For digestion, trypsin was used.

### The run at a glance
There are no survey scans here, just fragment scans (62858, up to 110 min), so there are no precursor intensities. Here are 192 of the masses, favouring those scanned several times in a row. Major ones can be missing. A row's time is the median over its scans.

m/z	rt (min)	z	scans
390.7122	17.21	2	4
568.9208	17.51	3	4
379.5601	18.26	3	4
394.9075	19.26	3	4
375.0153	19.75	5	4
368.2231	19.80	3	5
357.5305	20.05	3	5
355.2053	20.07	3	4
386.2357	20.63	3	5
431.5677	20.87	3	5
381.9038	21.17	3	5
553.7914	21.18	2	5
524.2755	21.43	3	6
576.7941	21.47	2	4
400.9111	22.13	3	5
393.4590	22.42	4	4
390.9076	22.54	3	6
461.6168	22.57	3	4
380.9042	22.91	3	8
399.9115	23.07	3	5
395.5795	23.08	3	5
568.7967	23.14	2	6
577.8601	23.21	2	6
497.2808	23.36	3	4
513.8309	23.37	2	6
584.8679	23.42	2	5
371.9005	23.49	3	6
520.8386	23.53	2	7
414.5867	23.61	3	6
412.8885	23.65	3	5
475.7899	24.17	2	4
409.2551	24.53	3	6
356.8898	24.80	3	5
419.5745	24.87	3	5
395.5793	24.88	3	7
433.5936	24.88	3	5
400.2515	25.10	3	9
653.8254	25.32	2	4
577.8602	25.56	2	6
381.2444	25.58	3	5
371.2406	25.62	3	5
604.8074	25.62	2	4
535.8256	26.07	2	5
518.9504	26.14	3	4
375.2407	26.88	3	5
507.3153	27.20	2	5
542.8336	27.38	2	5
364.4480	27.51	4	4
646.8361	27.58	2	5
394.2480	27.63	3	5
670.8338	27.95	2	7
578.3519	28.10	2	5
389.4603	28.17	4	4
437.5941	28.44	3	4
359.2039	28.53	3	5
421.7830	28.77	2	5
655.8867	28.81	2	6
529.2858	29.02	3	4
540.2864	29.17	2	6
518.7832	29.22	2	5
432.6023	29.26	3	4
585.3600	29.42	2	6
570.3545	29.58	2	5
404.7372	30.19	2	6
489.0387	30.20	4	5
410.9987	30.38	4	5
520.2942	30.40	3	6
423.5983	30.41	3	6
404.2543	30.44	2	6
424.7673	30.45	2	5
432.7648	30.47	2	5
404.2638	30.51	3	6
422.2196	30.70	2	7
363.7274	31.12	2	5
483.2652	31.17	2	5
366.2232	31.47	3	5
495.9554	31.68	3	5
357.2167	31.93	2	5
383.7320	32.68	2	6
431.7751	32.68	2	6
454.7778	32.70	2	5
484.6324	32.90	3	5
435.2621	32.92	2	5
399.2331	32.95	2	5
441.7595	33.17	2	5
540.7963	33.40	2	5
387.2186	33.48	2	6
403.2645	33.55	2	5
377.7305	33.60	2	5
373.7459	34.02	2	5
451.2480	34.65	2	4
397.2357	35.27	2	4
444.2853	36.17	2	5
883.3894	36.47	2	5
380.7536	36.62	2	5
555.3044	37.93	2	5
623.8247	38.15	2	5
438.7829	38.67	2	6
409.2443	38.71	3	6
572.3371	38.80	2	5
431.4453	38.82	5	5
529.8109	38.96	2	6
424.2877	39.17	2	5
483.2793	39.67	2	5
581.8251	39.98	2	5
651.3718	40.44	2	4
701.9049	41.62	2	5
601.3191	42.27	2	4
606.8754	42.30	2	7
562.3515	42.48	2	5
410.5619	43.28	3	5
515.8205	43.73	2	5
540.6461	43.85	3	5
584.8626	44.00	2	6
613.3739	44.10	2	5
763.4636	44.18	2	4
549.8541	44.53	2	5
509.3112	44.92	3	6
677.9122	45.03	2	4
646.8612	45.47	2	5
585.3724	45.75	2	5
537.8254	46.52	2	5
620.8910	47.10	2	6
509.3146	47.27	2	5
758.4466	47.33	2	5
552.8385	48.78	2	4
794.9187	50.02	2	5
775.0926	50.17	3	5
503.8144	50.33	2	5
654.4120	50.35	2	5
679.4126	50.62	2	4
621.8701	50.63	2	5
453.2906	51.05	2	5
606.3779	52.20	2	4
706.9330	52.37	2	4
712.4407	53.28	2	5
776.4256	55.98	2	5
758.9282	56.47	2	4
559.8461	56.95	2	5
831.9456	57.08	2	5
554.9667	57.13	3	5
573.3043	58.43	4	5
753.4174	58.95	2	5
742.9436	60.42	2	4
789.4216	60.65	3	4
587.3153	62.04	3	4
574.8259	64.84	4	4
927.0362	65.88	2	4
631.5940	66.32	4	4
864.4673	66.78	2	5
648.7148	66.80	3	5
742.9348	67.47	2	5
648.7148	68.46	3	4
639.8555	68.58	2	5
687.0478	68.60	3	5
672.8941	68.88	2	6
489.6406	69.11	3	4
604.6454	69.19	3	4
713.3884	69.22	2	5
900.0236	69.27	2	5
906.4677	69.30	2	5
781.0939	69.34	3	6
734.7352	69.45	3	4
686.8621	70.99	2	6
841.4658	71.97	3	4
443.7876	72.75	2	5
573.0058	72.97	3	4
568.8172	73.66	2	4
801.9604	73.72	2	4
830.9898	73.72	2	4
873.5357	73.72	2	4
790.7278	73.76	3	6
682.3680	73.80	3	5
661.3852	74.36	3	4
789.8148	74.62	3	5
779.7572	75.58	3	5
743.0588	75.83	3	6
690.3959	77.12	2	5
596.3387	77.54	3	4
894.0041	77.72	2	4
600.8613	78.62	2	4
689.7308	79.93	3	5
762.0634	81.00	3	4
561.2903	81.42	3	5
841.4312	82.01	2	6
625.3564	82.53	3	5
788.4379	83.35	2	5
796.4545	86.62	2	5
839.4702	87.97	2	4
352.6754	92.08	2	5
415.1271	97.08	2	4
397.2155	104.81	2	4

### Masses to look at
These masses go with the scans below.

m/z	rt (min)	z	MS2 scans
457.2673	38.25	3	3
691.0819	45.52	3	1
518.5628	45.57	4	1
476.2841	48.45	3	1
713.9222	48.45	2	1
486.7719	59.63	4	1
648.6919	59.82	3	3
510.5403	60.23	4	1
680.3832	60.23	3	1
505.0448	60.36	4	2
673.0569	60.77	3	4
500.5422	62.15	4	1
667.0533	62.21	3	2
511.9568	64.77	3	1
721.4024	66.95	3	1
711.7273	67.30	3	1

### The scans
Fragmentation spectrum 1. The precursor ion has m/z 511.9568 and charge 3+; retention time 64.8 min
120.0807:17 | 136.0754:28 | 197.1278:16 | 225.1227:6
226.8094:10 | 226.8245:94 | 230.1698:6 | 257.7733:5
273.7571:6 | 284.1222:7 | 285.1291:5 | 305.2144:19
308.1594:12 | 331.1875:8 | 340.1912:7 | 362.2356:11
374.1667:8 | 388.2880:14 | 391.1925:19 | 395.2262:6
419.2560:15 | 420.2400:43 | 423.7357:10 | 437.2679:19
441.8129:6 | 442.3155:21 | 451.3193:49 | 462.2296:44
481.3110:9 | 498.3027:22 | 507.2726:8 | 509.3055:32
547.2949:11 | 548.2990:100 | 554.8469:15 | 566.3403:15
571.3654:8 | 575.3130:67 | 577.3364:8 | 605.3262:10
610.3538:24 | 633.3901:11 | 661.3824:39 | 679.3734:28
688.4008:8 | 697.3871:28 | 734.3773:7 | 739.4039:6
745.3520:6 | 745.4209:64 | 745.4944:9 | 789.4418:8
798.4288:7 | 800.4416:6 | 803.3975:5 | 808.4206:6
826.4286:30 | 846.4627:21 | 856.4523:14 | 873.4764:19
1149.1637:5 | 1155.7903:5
Explained peaks:
intact tag: 305.2144
y3-NH3: 374.1667
y3: 391.1925
b1: 420.2400
y4: 462.2296
b2: 548.2990
y5: 575.3130
a3: 633.3901
b3: 661.3824
y6: 688.4008
y7: 745.4209
b4: 789.4418
b5: 846.4627
y8-NH3: 856.4523
y8: 873.4764
Putative peptide: [TMTpro]-DQLQGILASER
Conf.: secure

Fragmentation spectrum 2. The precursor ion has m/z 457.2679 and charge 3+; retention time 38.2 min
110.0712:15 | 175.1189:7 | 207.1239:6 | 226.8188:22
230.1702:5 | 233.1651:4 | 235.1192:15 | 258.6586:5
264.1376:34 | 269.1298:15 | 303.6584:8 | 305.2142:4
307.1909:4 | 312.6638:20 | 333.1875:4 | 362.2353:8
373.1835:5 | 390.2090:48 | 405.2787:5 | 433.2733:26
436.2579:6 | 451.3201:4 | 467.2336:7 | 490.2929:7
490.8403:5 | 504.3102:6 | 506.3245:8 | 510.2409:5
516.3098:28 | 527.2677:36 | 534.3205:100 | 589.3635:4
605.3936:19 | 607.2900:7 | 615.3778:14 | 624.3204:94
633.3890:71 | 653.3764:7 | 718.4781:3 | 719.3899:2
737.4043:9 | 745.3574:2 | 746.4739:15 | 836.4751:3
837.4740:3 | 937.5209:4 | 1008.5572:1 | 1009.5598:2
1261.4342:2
Explained peaks:
imm(H): 110.0712
y1: 175.1189
internal PH-CO: 207.1239
internal PH: 235.1192
y5(2+): 264.1376
y6-H2O(2+): 303.6584
intact tag: 305.2142
y6(2+): 312.6638
y3: 333.1875
b1: 362.2353
y4-NH3: 373.1835
y4: 390.2090
a2: 405.2787
b2: 433.2733
a3: 506.3245
y5-NH3: 510.2409
b3-H2O: 516.3098
y5: 527.2677
b3: 534.3205
a4: 605.3936
y6-NH3: 607.2900
b4-H2O: 615.3778
y6: 624.3204
b4: 633.3890
a5: 718.4781
y7-H2O: 719.3899
y7: 737.4043
b5: 746.4739
y8: 836.4751
y9: 937.5209
y10: 1008.5572
Putative peptide: [TMTpro]-GATVLPHGTGR
Conf.: secure

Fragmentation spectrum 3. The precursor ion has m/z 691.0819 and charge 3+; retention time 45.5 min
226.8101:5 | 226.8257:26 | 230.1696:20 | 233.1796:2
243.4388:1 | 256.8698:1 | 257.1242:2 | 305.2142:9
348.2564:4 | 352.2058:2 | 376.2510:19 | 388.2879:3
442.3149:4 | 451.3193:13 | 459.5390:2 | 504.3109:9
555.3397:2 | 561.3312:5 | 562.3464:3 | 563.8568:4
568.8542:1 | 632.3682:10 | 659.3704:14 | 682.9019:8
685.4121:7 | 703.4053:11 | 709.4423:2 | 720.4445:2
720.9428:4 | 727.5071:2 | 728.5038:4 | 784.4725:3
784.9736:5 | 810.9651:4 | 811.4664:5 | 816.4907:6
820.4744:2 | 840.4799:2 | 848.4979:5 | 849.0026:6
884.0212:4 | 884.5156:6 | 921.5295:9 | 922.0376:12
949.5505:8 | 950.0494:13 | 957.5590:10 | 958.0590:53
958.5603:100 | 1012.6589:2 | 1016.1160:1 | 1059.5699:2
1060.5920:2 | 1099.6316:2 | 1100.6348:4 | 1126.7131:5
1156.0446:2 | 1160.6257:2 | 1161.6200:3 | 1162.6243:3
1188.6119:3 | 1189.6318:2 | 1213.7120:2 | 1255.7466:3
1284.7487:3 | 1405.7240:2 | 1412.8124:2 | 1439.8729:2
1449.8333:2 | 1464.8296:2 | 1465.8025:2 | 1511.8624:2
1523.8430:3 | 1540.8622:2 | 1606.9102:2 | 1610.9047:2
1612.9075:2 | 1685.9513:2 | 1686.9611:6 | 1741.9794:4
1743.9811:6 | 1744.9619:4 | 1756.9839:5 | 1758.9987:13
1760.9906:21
Explained peaks:
internal QGA: 257.1242
intact tag: 305.2142
a1: 348.2564
b1: 376.2510
y2(2+): 442.3149
y1: 451.3193
b2: 504.3109
y4-NH3(2+): 555.3397
b3: 561.3312
y4(2+): 563.8568
b4: 632.3682
precursor-NH3(3+): 685.4121
b5: 703.4053
y7(2+): 720.4445
y9(2+): 784.4725
y9(2+) iso1: 784.9736
b10(2+): 810.9651
b10(2+) iso1: 811.4664
b6: 816.4907
y10(2+): 848.4979
y10(2+) iso1: 849.0026
y3: 1012.6589
b8: 1059.5699
y4: 1126.7131
a9: 1160.6257
a9 iso1: 1161.6200
a9 iso2: 1162.6243
b9: 1188.6119
y5: 1255.7466
y7: 1439.8729
Putative peptide: [TMTpro]-AQGAALENEK[TMTpro]K[TMTpro]
Conf.: uncertain
Lower-ranked matches: [TMTpro]-AQGAAIENEK[TMTpro]K[TMTpro] [uncertain]
The I/L forms fit the peaks equally well.

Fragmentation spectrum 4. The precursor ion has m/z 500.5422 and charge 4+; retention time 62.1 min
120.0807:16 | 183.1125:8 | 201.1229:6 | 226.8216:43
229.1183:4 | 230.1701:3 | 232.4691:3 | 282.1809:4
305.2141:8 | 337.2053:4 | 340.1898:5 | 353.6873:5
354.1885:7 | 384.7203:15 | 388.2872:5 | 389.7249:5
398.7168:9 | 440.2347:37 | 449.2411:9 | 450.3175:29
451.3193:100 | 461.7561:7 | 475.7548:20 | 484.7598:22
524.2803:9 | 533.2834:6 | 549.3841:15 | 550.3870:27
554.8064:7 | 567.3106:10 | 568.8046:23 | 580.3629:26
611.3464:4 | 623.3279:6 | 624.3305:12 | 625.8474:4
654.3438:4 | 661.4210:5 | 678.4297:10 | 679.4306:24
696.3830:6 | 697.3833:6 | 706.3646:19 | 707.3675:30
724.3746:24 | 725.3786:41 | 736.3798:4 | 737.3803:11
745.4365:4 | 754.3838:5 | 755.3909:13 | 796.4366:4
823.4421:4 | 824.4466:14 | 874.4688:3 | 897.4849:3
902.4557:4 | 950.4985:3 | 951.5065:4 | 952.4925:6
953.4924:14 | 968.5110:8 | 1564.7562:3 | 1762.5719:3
Explained peaks:
internal PAI: 282.1809
intact tag: 305.2141
b5(2+): 398.7168
b6-H2O(2+): 440.2347
b6(2+): 449.2411
y1: 451.3193
b7-H2O(2+): 475.7548
b7(2+): 484.7598
b8-H2O(2+): 524.2803
b8(2+): 533.2834
b9(2+): 568.8046
y2: 580.3629
y3-H2O: 661.4210
y3: 679.4306
b7-H2O: 950.4985
b7-H2O iso1: 951.5065
b7: 968.5110
Putative peptide: [TMTpro]-SHD[Dehydrated]GLTAPAIAVEK[TMTpro]
Conf.: uncertain
Lower-ranked matches: [TMTpro]-S[Dehydrated]HDGLTAPAIAVEK[TMTpro] [outside chance]
Same sequence; the site is what is uncertain.

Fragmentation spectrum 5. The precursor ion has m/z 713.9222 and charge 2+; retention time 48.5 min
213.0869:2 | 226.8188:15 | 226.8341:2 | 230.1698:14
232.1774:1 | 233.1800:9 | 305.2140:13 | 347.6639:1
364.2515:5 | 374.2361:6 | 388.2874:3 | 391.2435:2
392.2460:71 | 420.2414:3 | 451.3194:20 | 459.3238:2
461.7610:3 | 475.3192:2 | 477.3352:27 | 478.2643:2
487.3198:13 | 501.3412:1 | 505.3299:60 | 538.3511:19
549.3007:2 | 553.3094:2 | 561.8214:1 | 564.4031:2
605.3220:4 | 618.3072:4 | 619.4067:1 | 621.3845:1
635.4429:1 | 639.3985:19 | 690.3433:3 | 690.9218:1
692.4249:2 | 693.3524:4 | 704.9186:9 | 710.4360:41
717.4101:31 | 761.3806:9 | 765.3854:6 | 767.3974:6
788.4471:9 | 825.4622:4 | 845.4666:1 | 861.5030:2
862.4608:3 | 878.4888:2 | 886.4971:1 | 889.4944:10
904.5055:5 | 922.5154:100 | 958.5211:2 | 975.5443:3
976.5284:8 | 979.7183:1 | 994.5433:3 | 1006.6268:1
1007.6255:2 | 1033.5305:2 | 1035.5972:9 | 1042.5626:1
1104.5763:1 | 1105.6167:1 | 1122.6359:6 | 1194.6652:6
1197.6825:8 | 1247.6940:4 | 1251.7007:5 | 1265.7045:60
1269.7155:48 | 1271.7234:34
Explained peaks:
internal PD: 213.0869
intact tag: 305.2140
a1: 364.2515
b1: 392.2460
y1: 451.3194
y6(2+): 461.7610
a2: 477.3352
b2-H2O: 487.3198
b2: 505.3299
y2: 538.3511
y3-H2O: 621.3845
y3: 639.3985
y4-H2O: 692.4249
precursor-H2O(2+): 704.9186
y4: 710.4360
b4: 717.4101
b5: 788.4471
y5: 825.4622
a6: 861.5030
b6: 889.4944
y6-H2O: 904.5055
y6: 922.5154
b7-H2O: 958.5211
b7: 976.5284
y7: 1035.5972
Putative peptide: [TMTpro]-SIPDATSK[TMTpro]
Conf.: secure

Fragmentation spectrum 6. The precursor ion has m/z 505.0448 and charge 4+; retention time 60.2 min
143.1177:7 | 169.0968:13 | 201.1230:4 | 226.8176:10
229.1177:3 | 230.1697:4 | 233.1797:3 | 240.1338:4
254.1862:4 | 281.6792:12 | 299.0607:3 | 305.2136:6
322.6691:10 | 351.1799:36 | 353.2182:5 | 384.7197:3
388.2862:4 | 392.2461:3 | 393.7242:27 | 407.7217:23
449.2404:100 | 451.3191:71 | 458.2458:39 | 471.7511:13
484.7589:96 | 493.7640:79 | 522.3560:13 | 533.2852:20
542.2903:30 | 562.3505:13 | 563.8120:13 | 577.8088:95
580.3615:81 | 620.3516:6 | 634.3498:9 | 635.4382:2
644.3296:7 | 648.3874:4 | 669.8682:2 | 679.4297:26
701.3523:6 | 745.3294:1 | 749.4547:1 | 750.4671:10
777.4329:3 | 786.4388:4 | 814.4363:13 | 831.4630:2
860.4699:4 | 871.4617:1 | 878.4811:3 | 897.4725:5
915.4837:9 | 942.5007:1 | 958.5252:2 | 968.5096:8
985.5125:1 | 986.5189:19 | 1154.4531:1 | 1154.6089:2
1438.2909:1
Explained peaks:
internal AP: 169.0968
internal VE-CO: 201.1230
internal VE: 229.1177
internal APA: 240.1338
y2-H2O(2+): 281.6792
intact tag: 305.2136
b3(2+): 322.6691
b4(2+): 351.1799
internal APAI: 353.2182
b1: 392.2461
b5(2+): 407.7217
b6-H2O(2+): 449.2404
y1: 451.3191
b6(2+): 458.2458
b7-H2O(2+): 484.7589
b7(2+): 493.7640
b8-H2O(2+): 533.2852
b8(2+): 542.2903
y2-H2O: 562.3505
b9(2+): 577.8088
y2: 580.3615
b10(2+): 634.3498
b3: 644.3296
b11(2+): 669.8682
y3: 679.4297
b4: 701.3523
y4: 750.4671
a5: 786.4388
b5: 814.4363
b6-H2O: 897.4725
b6: 915.4837
a7: 958.5252
b7-H2O: 968.5096
b7: 986.5189
b9: 1154.6089
Putative peptide: [TMTpro]-SHDGLTAPAIAVEK[TMTpro]
Conf.: secure

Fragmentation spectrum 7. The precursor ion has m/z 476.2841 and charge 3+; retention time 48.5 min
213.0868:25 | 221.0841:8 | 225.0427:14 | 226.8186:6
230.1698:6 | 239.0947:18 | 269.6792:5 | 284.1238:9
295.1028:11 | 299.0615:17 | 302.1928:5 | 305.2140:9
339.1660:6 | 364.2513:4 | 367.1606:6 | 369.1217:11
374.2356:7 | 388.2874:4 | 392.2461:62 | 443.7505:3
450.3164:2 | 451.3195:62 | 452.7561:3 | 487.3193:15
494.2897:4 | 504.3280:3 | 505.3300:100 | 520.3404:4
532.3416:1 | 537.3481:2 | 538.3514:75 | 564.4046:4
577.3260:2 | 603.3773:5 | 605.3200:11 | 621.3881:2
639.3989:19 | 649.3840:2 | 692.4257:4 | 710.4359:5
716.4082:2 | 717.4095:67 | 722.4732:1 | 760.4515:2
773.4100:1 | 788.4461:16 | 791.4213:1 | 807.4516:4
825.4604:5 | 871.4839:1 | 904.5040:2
The same neutral mass as scan 5, in a different charge state and at about the same time. Shared peaks include that scan's b2, b4, b5, y1, y2, y3, y4 and y5.
Explained peaks:
internal PD: 213.0868
y2(2+): 269.6792
internal PDA: 284.1238
intact tag: 305.2140
a1: 364.2513
b1: 392.2461
y1: 451.3195
y6-H2O(2+): 452.7561
b2-H2O: 487.3193
b2: 505.3300
y2-H2O: 520.3404
y2: 538.3514
y3-H2O: 621.3881
y3: 639.3989
y4-H2O: 692.4257
y4: 710.4359
b4: 717.4095
a5: 760.4515
b5: 788.4461
y5-H2O: 807.4516
y5: 825.4604
b6-H2O: 871.4839
y6-H2O: 904.5040
Putative peptide: [TMTpro]-SIPDATSK[TMTpro]
Conf.: secure

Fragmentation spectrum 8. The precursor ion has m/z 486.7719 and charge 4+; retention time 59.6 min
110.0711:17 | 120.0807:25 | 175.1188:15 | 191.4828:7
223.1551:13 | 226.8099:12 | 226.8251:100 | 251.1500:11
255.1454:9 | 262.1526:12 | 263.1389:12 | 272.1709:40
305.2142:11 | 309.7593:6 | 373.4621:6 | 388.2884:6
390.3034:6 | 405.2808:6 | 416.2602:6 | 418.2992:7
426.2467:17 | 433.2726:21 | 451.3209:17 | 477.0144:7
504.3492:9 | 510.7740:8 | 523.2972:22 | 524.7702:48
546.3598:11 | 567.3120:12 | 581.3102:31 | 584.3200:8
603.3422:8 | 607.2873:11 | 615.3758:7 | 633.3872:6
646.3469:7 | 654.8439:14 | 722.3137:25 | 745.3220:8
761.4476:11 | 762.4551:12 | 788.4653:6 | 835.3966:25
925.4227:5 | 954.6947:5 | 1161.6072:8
Explained peaks:
imm(F): 120.0807
y1: 175.1188
y2-NH3: 255.1454
y5(2+): 262.1526
y2: 272.1709
intact tag: 305.2142
y4: 426.2467
y5: 523.2972
b6(2+): 524.7702
b7(2+): 581.3102
b8(2+): 654.8439
b7: 1161.6072
Putative peptide: [TMTpro]-RNETNELFIPPGPR
Conf.: secure

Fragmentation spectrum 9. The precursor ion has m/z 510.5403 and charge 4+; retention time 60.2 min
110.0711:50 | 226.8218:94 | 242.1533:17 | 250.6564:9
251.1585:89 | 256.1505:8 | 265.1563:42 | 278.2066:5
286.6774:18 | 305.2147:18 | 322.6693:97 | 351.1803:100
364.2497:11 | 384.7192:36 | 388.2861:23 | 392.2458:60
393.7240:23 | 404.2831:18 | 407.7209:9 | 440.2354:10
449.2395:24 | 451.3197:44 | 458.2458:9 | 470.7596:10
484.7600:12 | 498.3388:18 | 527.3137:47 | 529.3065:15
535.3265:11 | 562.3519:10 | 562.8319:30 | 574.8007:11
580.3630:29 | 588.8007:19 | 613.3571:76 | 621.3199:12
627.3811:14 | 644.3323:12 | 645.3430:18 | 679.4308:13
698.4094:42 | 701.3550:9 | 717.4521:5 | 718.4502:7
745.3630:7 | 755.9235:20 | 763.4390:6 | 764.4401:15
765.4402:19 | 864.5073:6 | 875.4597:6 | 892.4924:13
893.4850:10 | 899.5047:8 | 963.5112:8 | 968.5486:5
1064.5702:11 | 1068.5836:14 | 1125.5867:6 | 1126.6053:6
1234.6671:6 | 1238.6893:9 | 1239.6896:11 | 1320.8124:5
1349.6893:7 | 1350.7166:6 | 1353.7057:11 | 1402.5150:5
Explained peaks: none
Putative peptide: unknown

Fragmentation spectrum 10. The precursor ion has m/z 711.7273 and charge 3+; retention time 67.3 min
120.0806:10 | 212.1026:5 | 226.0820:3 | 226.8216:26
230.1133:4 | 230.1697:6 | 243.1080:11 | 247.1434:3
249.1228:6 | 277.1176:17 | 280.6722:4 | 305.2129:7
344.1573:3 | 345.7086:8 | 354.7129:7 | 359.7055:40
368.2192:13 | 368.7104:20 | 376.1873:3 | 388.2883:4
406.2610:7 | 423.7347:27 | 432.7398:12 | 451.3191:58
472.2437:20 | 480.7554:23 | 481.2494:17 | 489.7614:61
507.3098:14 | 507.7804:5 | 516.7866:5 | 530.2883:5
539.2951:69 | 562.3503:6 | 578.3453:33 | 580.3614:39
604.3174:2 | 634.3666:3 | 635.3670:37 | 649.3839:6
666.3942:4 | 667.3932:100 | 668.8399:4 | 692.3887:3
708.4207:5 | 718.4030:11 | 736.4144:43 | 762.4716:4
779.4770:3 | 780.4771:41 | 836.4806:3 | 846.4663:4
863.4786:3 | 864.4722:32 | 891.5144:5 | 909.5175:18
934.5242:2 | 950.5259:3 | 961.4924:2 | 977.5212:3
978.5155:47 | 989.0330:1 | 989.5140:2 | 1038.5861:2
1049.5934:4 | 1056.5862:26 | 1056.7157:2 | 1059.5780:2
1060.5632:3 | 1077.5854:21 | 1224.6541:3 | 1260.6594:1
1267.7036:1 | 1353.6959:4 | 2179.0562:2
Explained peaks:
imm(F): 120.0806
internal TQ-H2O: 212.1026
internal TQ: 230.1133
internal QN: 243.1080
internal VF: 247.1434
internal FE-CO: 249.1228
internal FE: 277.1176
intact tag: 305.2129
internal TQN: 344.1573
internal VFE: 376.1873
b1: 406.2610
y1: 451.3191
b2: 507.3098
y2-H2O: 562.3503
b3: 578.3453
y2: 580.3614
b4: 635.3670
y3-H2O: 649.3839
y3: 667.3932
a5: 708.4207
b5-H2O: 718.4030
b5: 736.4144
y4-H2O: 762.4716
y4: 780.4771
a6: 836.4806
b6-H2O: 846.4663
b6: 864.4722
y5-H2O: 891.5144
y5: 909.5175
a7: 950.5259
b7-NH3: 961.4924
b7: 978.5155
y6-H2O: 1038.5861
a8: 1049.5934
y6: 1056.5862
b8-H2O: 1059.5780
b8-NH3: 1060.5632
b8: 1077.5854
b9: 1224.6541
b10: 1353.6959
Putative peptide: [TMTpro]-TTAGTQNVFEISEK[TMTpro]
Conf.: secure

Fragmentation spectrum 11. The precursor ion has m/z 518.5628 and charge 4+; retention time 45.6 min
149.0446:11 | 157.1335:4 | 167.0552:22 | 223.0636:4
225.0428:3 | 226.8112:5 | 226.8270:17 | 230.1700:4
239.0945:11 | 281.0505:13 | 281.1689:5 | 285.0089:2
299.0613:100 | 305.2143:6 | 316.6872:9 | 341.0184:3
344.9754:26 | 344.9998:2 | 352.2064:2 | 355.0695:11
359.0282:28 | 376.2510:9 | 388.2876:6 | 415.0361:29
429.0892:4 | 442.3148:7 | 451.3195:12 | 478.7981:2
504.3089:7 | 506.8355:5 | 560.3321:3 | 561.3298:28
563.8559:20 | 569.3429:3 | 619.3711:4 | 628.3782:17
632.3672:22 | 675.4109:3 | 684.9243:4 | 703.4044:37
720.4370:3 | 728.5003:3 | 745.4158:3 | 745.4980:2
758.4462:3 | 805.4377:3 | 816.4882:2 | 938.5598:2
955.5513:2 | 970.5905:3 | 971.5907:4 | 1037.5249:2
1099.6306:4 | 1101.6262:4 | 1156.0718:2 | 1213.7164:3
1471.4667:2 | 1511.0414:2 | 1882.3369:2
Explained peaks:
intact tag: 305.2143
b1: 376.2510
y2(2+): 442.3148
y1: 451.3195
b2: 504.3089
y3(2+): 506.8355
b3: 561.3298
y4(2+): 563.8559
y5-H2O(2+): 619.3711
y5(2+): 628.3782
b4: 632.3672
a5: 675.4109
y6(2+): 684.9243
b5: 703.4044
y7(2+): 720.4370
internal ENEK[TMTpro]: 805.4377
b6: 816.4882
Putative peptide: [TMTpro]-AQGAALENEK[TMTpro]K[TMTpro]
Conf.: uncertain
Lower-ranked matches: [TMTpro]-AQGAAIENEK[TMTpro]K[TMTpro] [uncertain]
The I/L forms fit the peaks equally well.

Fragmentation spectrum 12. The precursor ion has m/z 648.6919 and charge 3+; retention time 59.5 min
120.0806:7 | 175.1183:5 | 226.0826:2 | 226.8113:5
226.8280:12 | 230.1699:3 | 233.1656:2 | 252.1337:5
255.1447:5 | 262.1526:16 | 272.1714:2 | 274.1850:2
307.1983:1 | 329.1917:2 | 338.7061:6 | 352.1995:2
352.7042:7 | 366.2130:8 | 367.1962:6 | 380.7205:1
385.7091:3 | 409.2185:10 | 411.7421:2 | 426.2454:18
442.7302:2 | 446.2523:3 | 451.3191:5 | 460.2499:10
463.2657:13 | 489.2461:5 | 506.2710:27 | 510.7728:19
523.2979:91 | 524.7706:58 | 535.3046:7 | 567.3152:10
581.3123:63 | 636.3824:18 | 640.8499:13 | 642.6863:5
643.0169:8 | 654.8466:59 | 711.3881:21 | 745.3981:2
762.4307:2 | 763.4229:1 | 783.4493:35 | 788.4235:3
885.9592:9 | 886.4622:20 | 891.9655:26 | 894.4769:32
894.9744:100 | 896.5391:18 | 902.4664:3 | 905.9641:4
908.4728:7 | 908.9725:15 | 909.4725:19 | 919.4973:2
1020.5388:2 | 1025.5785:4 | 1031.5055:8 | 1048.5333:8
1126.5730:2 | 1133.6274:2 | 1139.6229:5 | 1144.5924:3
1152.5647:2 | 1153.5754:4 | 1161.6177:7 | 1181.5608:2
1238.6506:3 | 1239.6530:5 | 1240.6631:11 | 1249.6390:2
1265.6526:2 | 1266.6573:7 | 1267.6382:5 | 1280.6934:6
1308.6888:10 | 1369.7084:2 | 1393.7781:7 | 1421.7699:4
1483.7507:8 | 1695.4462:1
Same neutral mass as scan 8, in a different charge state and at about the same time. Recurring here: scan 8's b7, b7(2+), b8(2+), y1, y2, y4, y5 and y5(2+).
Explained peaks:
imm(F): 120.0806
y1: 175.1183
internal PPG: 252.1337
y2-NH3: 255.1447
y5(2+): 262.1526
y2: 272.1714
y3: 329.1917
b3(2+): 352.7042
y4-NH3: 409.2185
y4: 426.2454
b5(2+): 460.2499
y5-NH3: 506.2710
y5: 523.2979
b6(2+): 524.7706
b7(2+): 581.3123
y6: 636.3824
precursor-H2O(3+): 642.6863
precursor-NH3(3+): 643.0169
b8(2+): 654.8466
b9(2+): 711.3881
y7: 783.4493
b4-NH3: 788.4235
y8: 896.5391
b5-NH3: 902.4664
b5: 919.4973
a6: 1020.5388
y9: 1025.5785
b6-NH3: 1031.5055
b6: 1048.5333
a7: 1133.6274
y10: 1139.6229
b7-NH3: 1144.5924
b7: 1161.6177
y11: 1240.6631
a8: 1280.6934
b8: 1308.6888
y12: 1369.7084
a9: 1393.7781
b9: 1421.7699
y13: 1483.7507
Putative peptide: [TMTpro]-RNETNELFIPPGPR
Conf.: secure

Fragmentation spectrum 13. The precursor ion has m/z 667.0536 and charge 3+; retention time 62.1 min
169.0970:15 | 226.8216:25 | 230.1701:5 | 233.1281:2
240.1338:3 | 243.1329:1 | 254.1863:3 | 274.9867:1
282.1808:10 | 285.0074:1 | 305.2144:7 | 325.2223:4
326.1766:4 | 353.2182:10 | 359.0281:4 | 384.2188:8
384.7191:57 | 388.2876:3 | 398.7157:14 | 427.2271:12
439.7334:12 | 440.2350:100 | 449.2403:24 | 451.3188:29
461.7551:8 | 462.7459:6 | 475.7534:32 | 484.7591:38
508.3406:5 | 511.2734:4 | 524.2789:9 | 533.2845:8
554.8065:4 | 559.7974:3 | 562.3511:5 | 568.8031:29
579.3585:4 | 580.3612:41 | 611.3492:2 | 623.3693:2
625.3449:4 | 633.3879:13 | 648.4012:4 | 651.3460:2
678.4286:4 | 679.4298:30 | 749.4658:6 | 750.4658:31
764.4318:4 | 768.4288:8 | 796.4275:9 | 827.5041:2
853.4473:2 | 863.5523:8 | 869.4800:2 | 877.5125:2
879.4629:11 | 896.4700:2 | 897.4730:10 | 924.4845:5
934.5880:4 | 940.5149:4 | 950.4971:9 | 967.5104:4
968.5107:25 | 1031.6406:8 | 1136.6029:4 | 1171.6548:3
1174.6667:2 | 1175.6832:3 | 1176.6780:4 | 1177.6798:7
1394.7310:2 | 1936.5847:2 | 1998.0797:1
Relative to scan 6, this peptide measures about 18.01 Da lighter. Recurring here: scan 6's y1, y2, y3 and y4. Shifted by that mass, divided by the ion's charge: that scan's b5 to 796.4275, b5(2+) to 398.7157, b6 to 897.4730, b6(2+) to 449.2403, b7 to 968.5107.
Explained peaks:
internal AP: 169.0970
internal APA: 240.1338
internal PAI: 282.1808
intact tag: 305.2144
internal APAI: 353.2182
b5(2+): 398.7157
b6-H2O(2+): 440.2350
b6(2+): 449.2403
y1: 451.3188
b7-H2O(2+): 475.7534
b7(2+): 484.7591
b8-H2O(2+): 524.2789
b8(2+): 533.2845
b9-H2O(2+): 559.7974
y2-H2O: 562.3511
b9(2+): 568.8031
y2: 580.3612
b10(2+): 625.3449
y3: 679.4298
y4: 750.4658
a5: 768.4288
b5: 796.4275
y5: 863.5523
a6: 869.4800
b6-H2O: 879.4629
b6: 897.4730
y6: 934.5880
a7: 940.5149
b7-H2O: 950.4971
b7: 968.5107
y7: 1031.6406
b9: 1136.6029
Putative peptide: [TMTpro]-SHD[Dehydrated]GLTAPAIAVEK[TMTpro]
Conf.: uncertain
Lower-ranked matches: [TMTpro]-S[Dehydrated]HDGLTAPAIAVEK[TMTpro] [outside chance]
Same sequence; the site is what is uncertain.

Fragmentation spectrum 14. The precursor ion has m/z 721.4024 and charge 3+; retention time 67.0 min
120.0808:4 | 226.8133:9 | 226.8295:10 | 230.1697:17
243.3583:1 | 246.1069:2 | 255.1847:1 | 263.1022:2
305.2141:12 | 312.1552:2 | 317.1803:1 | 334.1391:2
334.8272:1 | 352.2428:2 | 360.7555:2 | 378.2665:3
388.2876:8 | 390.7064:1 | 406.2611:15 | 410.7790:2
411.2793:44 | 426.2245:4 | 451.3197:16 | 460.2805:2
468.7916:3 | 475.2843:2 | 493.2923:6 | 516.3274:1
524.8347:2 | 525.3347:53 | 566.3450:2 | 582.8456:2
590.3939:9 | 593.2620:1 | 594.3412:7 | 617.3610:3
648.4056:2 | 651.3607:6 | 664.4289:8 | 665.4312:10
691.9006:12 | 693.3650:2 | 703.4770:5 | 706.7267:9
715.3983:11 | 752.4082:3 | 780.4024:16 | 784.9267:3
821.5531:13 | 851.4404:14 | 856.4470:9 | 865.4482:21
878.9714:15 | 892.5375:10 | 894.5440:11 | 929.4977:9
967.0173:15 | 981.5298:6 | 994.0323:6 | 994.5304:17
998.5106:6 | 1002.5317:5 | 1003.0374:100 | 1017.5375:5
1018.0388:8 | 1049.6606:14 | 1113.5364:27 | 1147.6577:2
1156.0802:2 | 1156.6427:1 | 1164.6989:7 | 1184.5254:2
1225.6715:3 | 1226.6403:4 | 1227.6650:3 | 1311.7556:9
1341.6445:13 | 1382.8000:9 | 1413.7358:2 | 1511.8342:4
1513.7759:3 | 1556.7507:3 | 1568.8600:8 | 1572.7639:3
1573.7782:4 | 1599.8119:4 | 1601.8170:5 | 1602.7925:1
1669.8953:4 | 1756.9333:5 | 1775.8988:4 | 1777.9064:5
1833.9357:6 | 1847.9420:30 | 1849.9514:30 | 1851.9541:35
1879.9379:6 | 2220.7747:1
Explained peaks:
imm(F): 120.0808
internal STG: 246.1069
internal FD: 263.1022
intact tag: 305.2141
internal AFD: 334.1391
y3-NH3(2+): 352.2428
y3(2+): 360.7555
a1: 378.2665
b1: 406.2611
y4(2+): 411.2793
y1: 451.3197
y5-NH3(2+): 460.2805
y5(2+): 468.7916
b2-H2O: 475.2843
b2: 493.2923
y6-H2O(2+): 516.3274
y6(2+): 525.3347
a3: 566.3450
y7(2+): 582.8456
y2-NH3: 590.3939
b3: 594.3412
b4: 651.3607
y9(2+): 691.9006
y3-NH3: 703.4770
precursor-H2O(3+): 715.3983
a5: 752.4082
b5: 780.4024
y11(2+): 784.9267
y4: 821.5531
b6: 851.4404
b13(2+): 856.4470
y13(2+): 878.9714
b7: 998.5106
y6: 1049.6606
b8: 1113.5364
y7-NH3: 1147.6577
y7: 1164.6989
y8: 1311.7556
b10: 1341.6445
y9: 1382.8000
y10: 1511.8342
y11: 1568.8600
y12: 1669.8953
y13: 1756.9333
Putative peptide: [TMTpro]-TSTGEAFDLDTLRK[TMTpro]
Conf.: secure

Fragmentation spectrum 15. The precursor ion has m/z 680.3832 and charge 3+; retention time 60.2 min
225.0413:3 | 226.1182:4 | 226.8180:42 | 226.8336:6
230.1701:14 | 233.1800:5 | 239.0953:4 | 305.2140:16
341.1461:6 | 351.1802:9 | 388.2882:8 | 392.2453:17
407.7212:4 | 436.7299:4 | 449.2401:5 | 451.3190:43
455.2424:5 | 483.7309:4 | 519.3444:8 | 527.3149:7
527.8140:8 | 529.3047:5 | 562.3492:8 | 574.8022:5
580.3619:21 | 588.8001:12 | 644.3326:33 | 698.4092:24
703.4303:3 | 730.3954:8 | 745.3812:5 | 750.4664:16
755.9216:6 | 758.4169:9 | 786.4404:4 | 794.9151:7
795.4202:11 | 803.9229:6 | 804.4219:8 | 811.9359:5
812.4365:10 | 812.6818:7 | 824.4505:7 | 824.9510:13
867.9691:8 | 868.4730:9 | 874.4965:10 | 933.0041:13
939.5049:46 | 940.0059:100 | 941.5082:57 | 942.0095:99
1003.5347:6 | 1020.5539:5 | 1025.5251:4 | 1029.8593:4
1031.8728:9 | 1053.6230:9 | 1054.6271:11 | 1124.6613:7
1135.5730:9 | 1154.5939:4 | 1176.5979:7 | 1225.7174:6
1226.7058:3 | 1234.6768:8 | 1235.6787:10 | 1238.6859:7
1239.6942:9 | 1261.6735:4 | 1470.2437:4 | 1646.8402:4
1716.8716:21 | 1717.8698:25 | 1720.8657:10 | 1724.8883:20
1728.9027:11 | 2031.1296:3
Explained peaks: none
Putative peptide: not identified

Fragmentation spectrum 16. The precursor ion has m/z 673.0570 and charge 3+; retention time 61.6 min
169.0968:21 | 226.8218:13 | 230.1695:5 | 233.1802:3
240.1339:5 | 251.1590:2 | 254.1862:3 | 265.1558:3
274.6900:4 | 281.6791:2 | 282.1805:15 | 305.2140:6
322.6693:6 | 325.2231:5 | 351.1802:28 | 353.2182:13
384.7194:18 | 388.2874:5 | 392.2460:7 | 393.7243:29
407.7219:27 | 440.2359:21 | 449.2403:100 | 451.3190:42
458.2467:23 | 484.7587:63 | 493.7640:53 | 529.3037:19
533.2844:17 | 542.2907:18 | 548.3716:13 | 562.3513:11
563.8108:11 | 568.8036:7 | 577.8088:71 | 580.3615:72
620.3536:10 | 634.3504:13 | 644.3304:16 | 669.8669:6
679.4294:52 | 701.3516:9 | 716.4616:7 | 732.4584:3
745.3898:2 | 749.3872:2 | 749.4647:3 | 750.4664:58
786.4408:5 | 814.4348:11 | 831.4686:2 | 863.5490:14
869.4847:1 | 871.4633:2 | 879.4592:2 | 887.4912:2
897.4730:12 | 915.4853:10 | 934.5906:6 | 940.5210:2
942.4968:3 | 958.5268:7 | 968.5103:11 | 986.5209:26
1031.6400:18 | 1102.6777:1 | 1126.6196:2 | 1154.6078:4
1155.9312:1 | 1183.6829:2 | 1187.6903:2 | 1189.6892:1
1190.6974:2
The same neutral mass as scan 6, in a different charge state. The peaks in common include scan 6's b9, b9(2+), b10(2+), b11(2+), y1, y2, y3 and y4.
Explained peaks:
internal AP: 169.0968
internal APA: 240.1339
b2(2+): 265.1558
y2-H2O(2+): 281.6791
internal PAI: 282.1805
intact tag: 305.2140
b3(2+): 322.6693
b4(2+): 351.1802
internal APAI: 353.2182
b1: 392.2460
b5(2+): 407.7219
b6-H2O(2+): 449.2403
y1: 451.3190
b6(2+): 458.2467
b7-H2O(2+): 484.7587
b7(2+): 493.7640
b2: 529.3037
b8-H2O(2+): 533.2844
b8(2+): 542.2907
y2-H2O: 562.3513
b9-H2O(2+): 568.8036
b9(2+): 577.8088
y2: 580.3615
b10(2+): 634.3504
b3: 644.3304
b11(2+): 669.8669
y3: 679.4294
b4: 701.3516
y4-H2O: 732.4584
y4: 750.4664
a5: 786.4408
b5: 814.4348
y5: 863.5490
a6: 887.4912
b6-H2O: 897.4730
b6: 915.4853
y6: 934.5906
a7: 958.5268
b7-H2O: 968.5103
b7: 986.5209
y7: 1031.6400
y8: 1102.6777
a9: 1126.6196
b9: 1154.6078
Putative peptide: [TMTpro]-SHDGLTAPAIAVEK[TMTpro]
Conf.: secure

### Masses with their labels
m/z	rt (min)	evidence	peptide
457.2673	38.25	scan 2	[TMTpro]-GATVLPHGTGR
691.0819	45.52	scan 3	[TMTpro]-AQGAALENEK[TMTpro]K[TMTpro] (I or L uncertain)
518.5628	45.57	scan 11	[TMTpro]-AQGAALENEK[TMTpro]K[TMTpro] (I or L uncertain)
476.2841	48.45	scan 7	[TMTpro]-SIPDATSK[TMTpro]
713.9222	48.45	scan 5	[TMTpro]-SIPDATSK[TMTpro]
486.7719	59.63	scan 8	[TMTpro]-RNETNELFIPPGPR
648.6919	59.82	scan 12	[TMTpro]-RNETNELFIPPGPR
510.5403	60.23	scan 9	unknown
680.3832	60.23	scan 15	unknown
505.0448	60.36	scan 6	[TMTpro]-SHDGLTAPAIAVEK[TMTpro]
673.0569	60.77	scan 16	[TMTpro]-SHDGLTAPAIAVEK[TMTpro]
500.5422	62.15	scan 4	[TMTpro]-SHD[Dehydrated]GLTAPAIAVEK[TMTpro] (site uncertain)
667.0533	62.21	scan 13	[TMTpro]-SHD[Dehydrated]GLTAPAIAVEK[TMTpro] (site uncertain)
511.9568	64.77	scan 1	[TMTpro]-DQLQGILASER
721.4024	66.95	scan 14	[TMTpro]-TSTGEAFDLDTLRK[TMTpro]
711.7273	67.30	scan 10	[TMTpro]-TTAGTQNVFEISEK[TMTpro]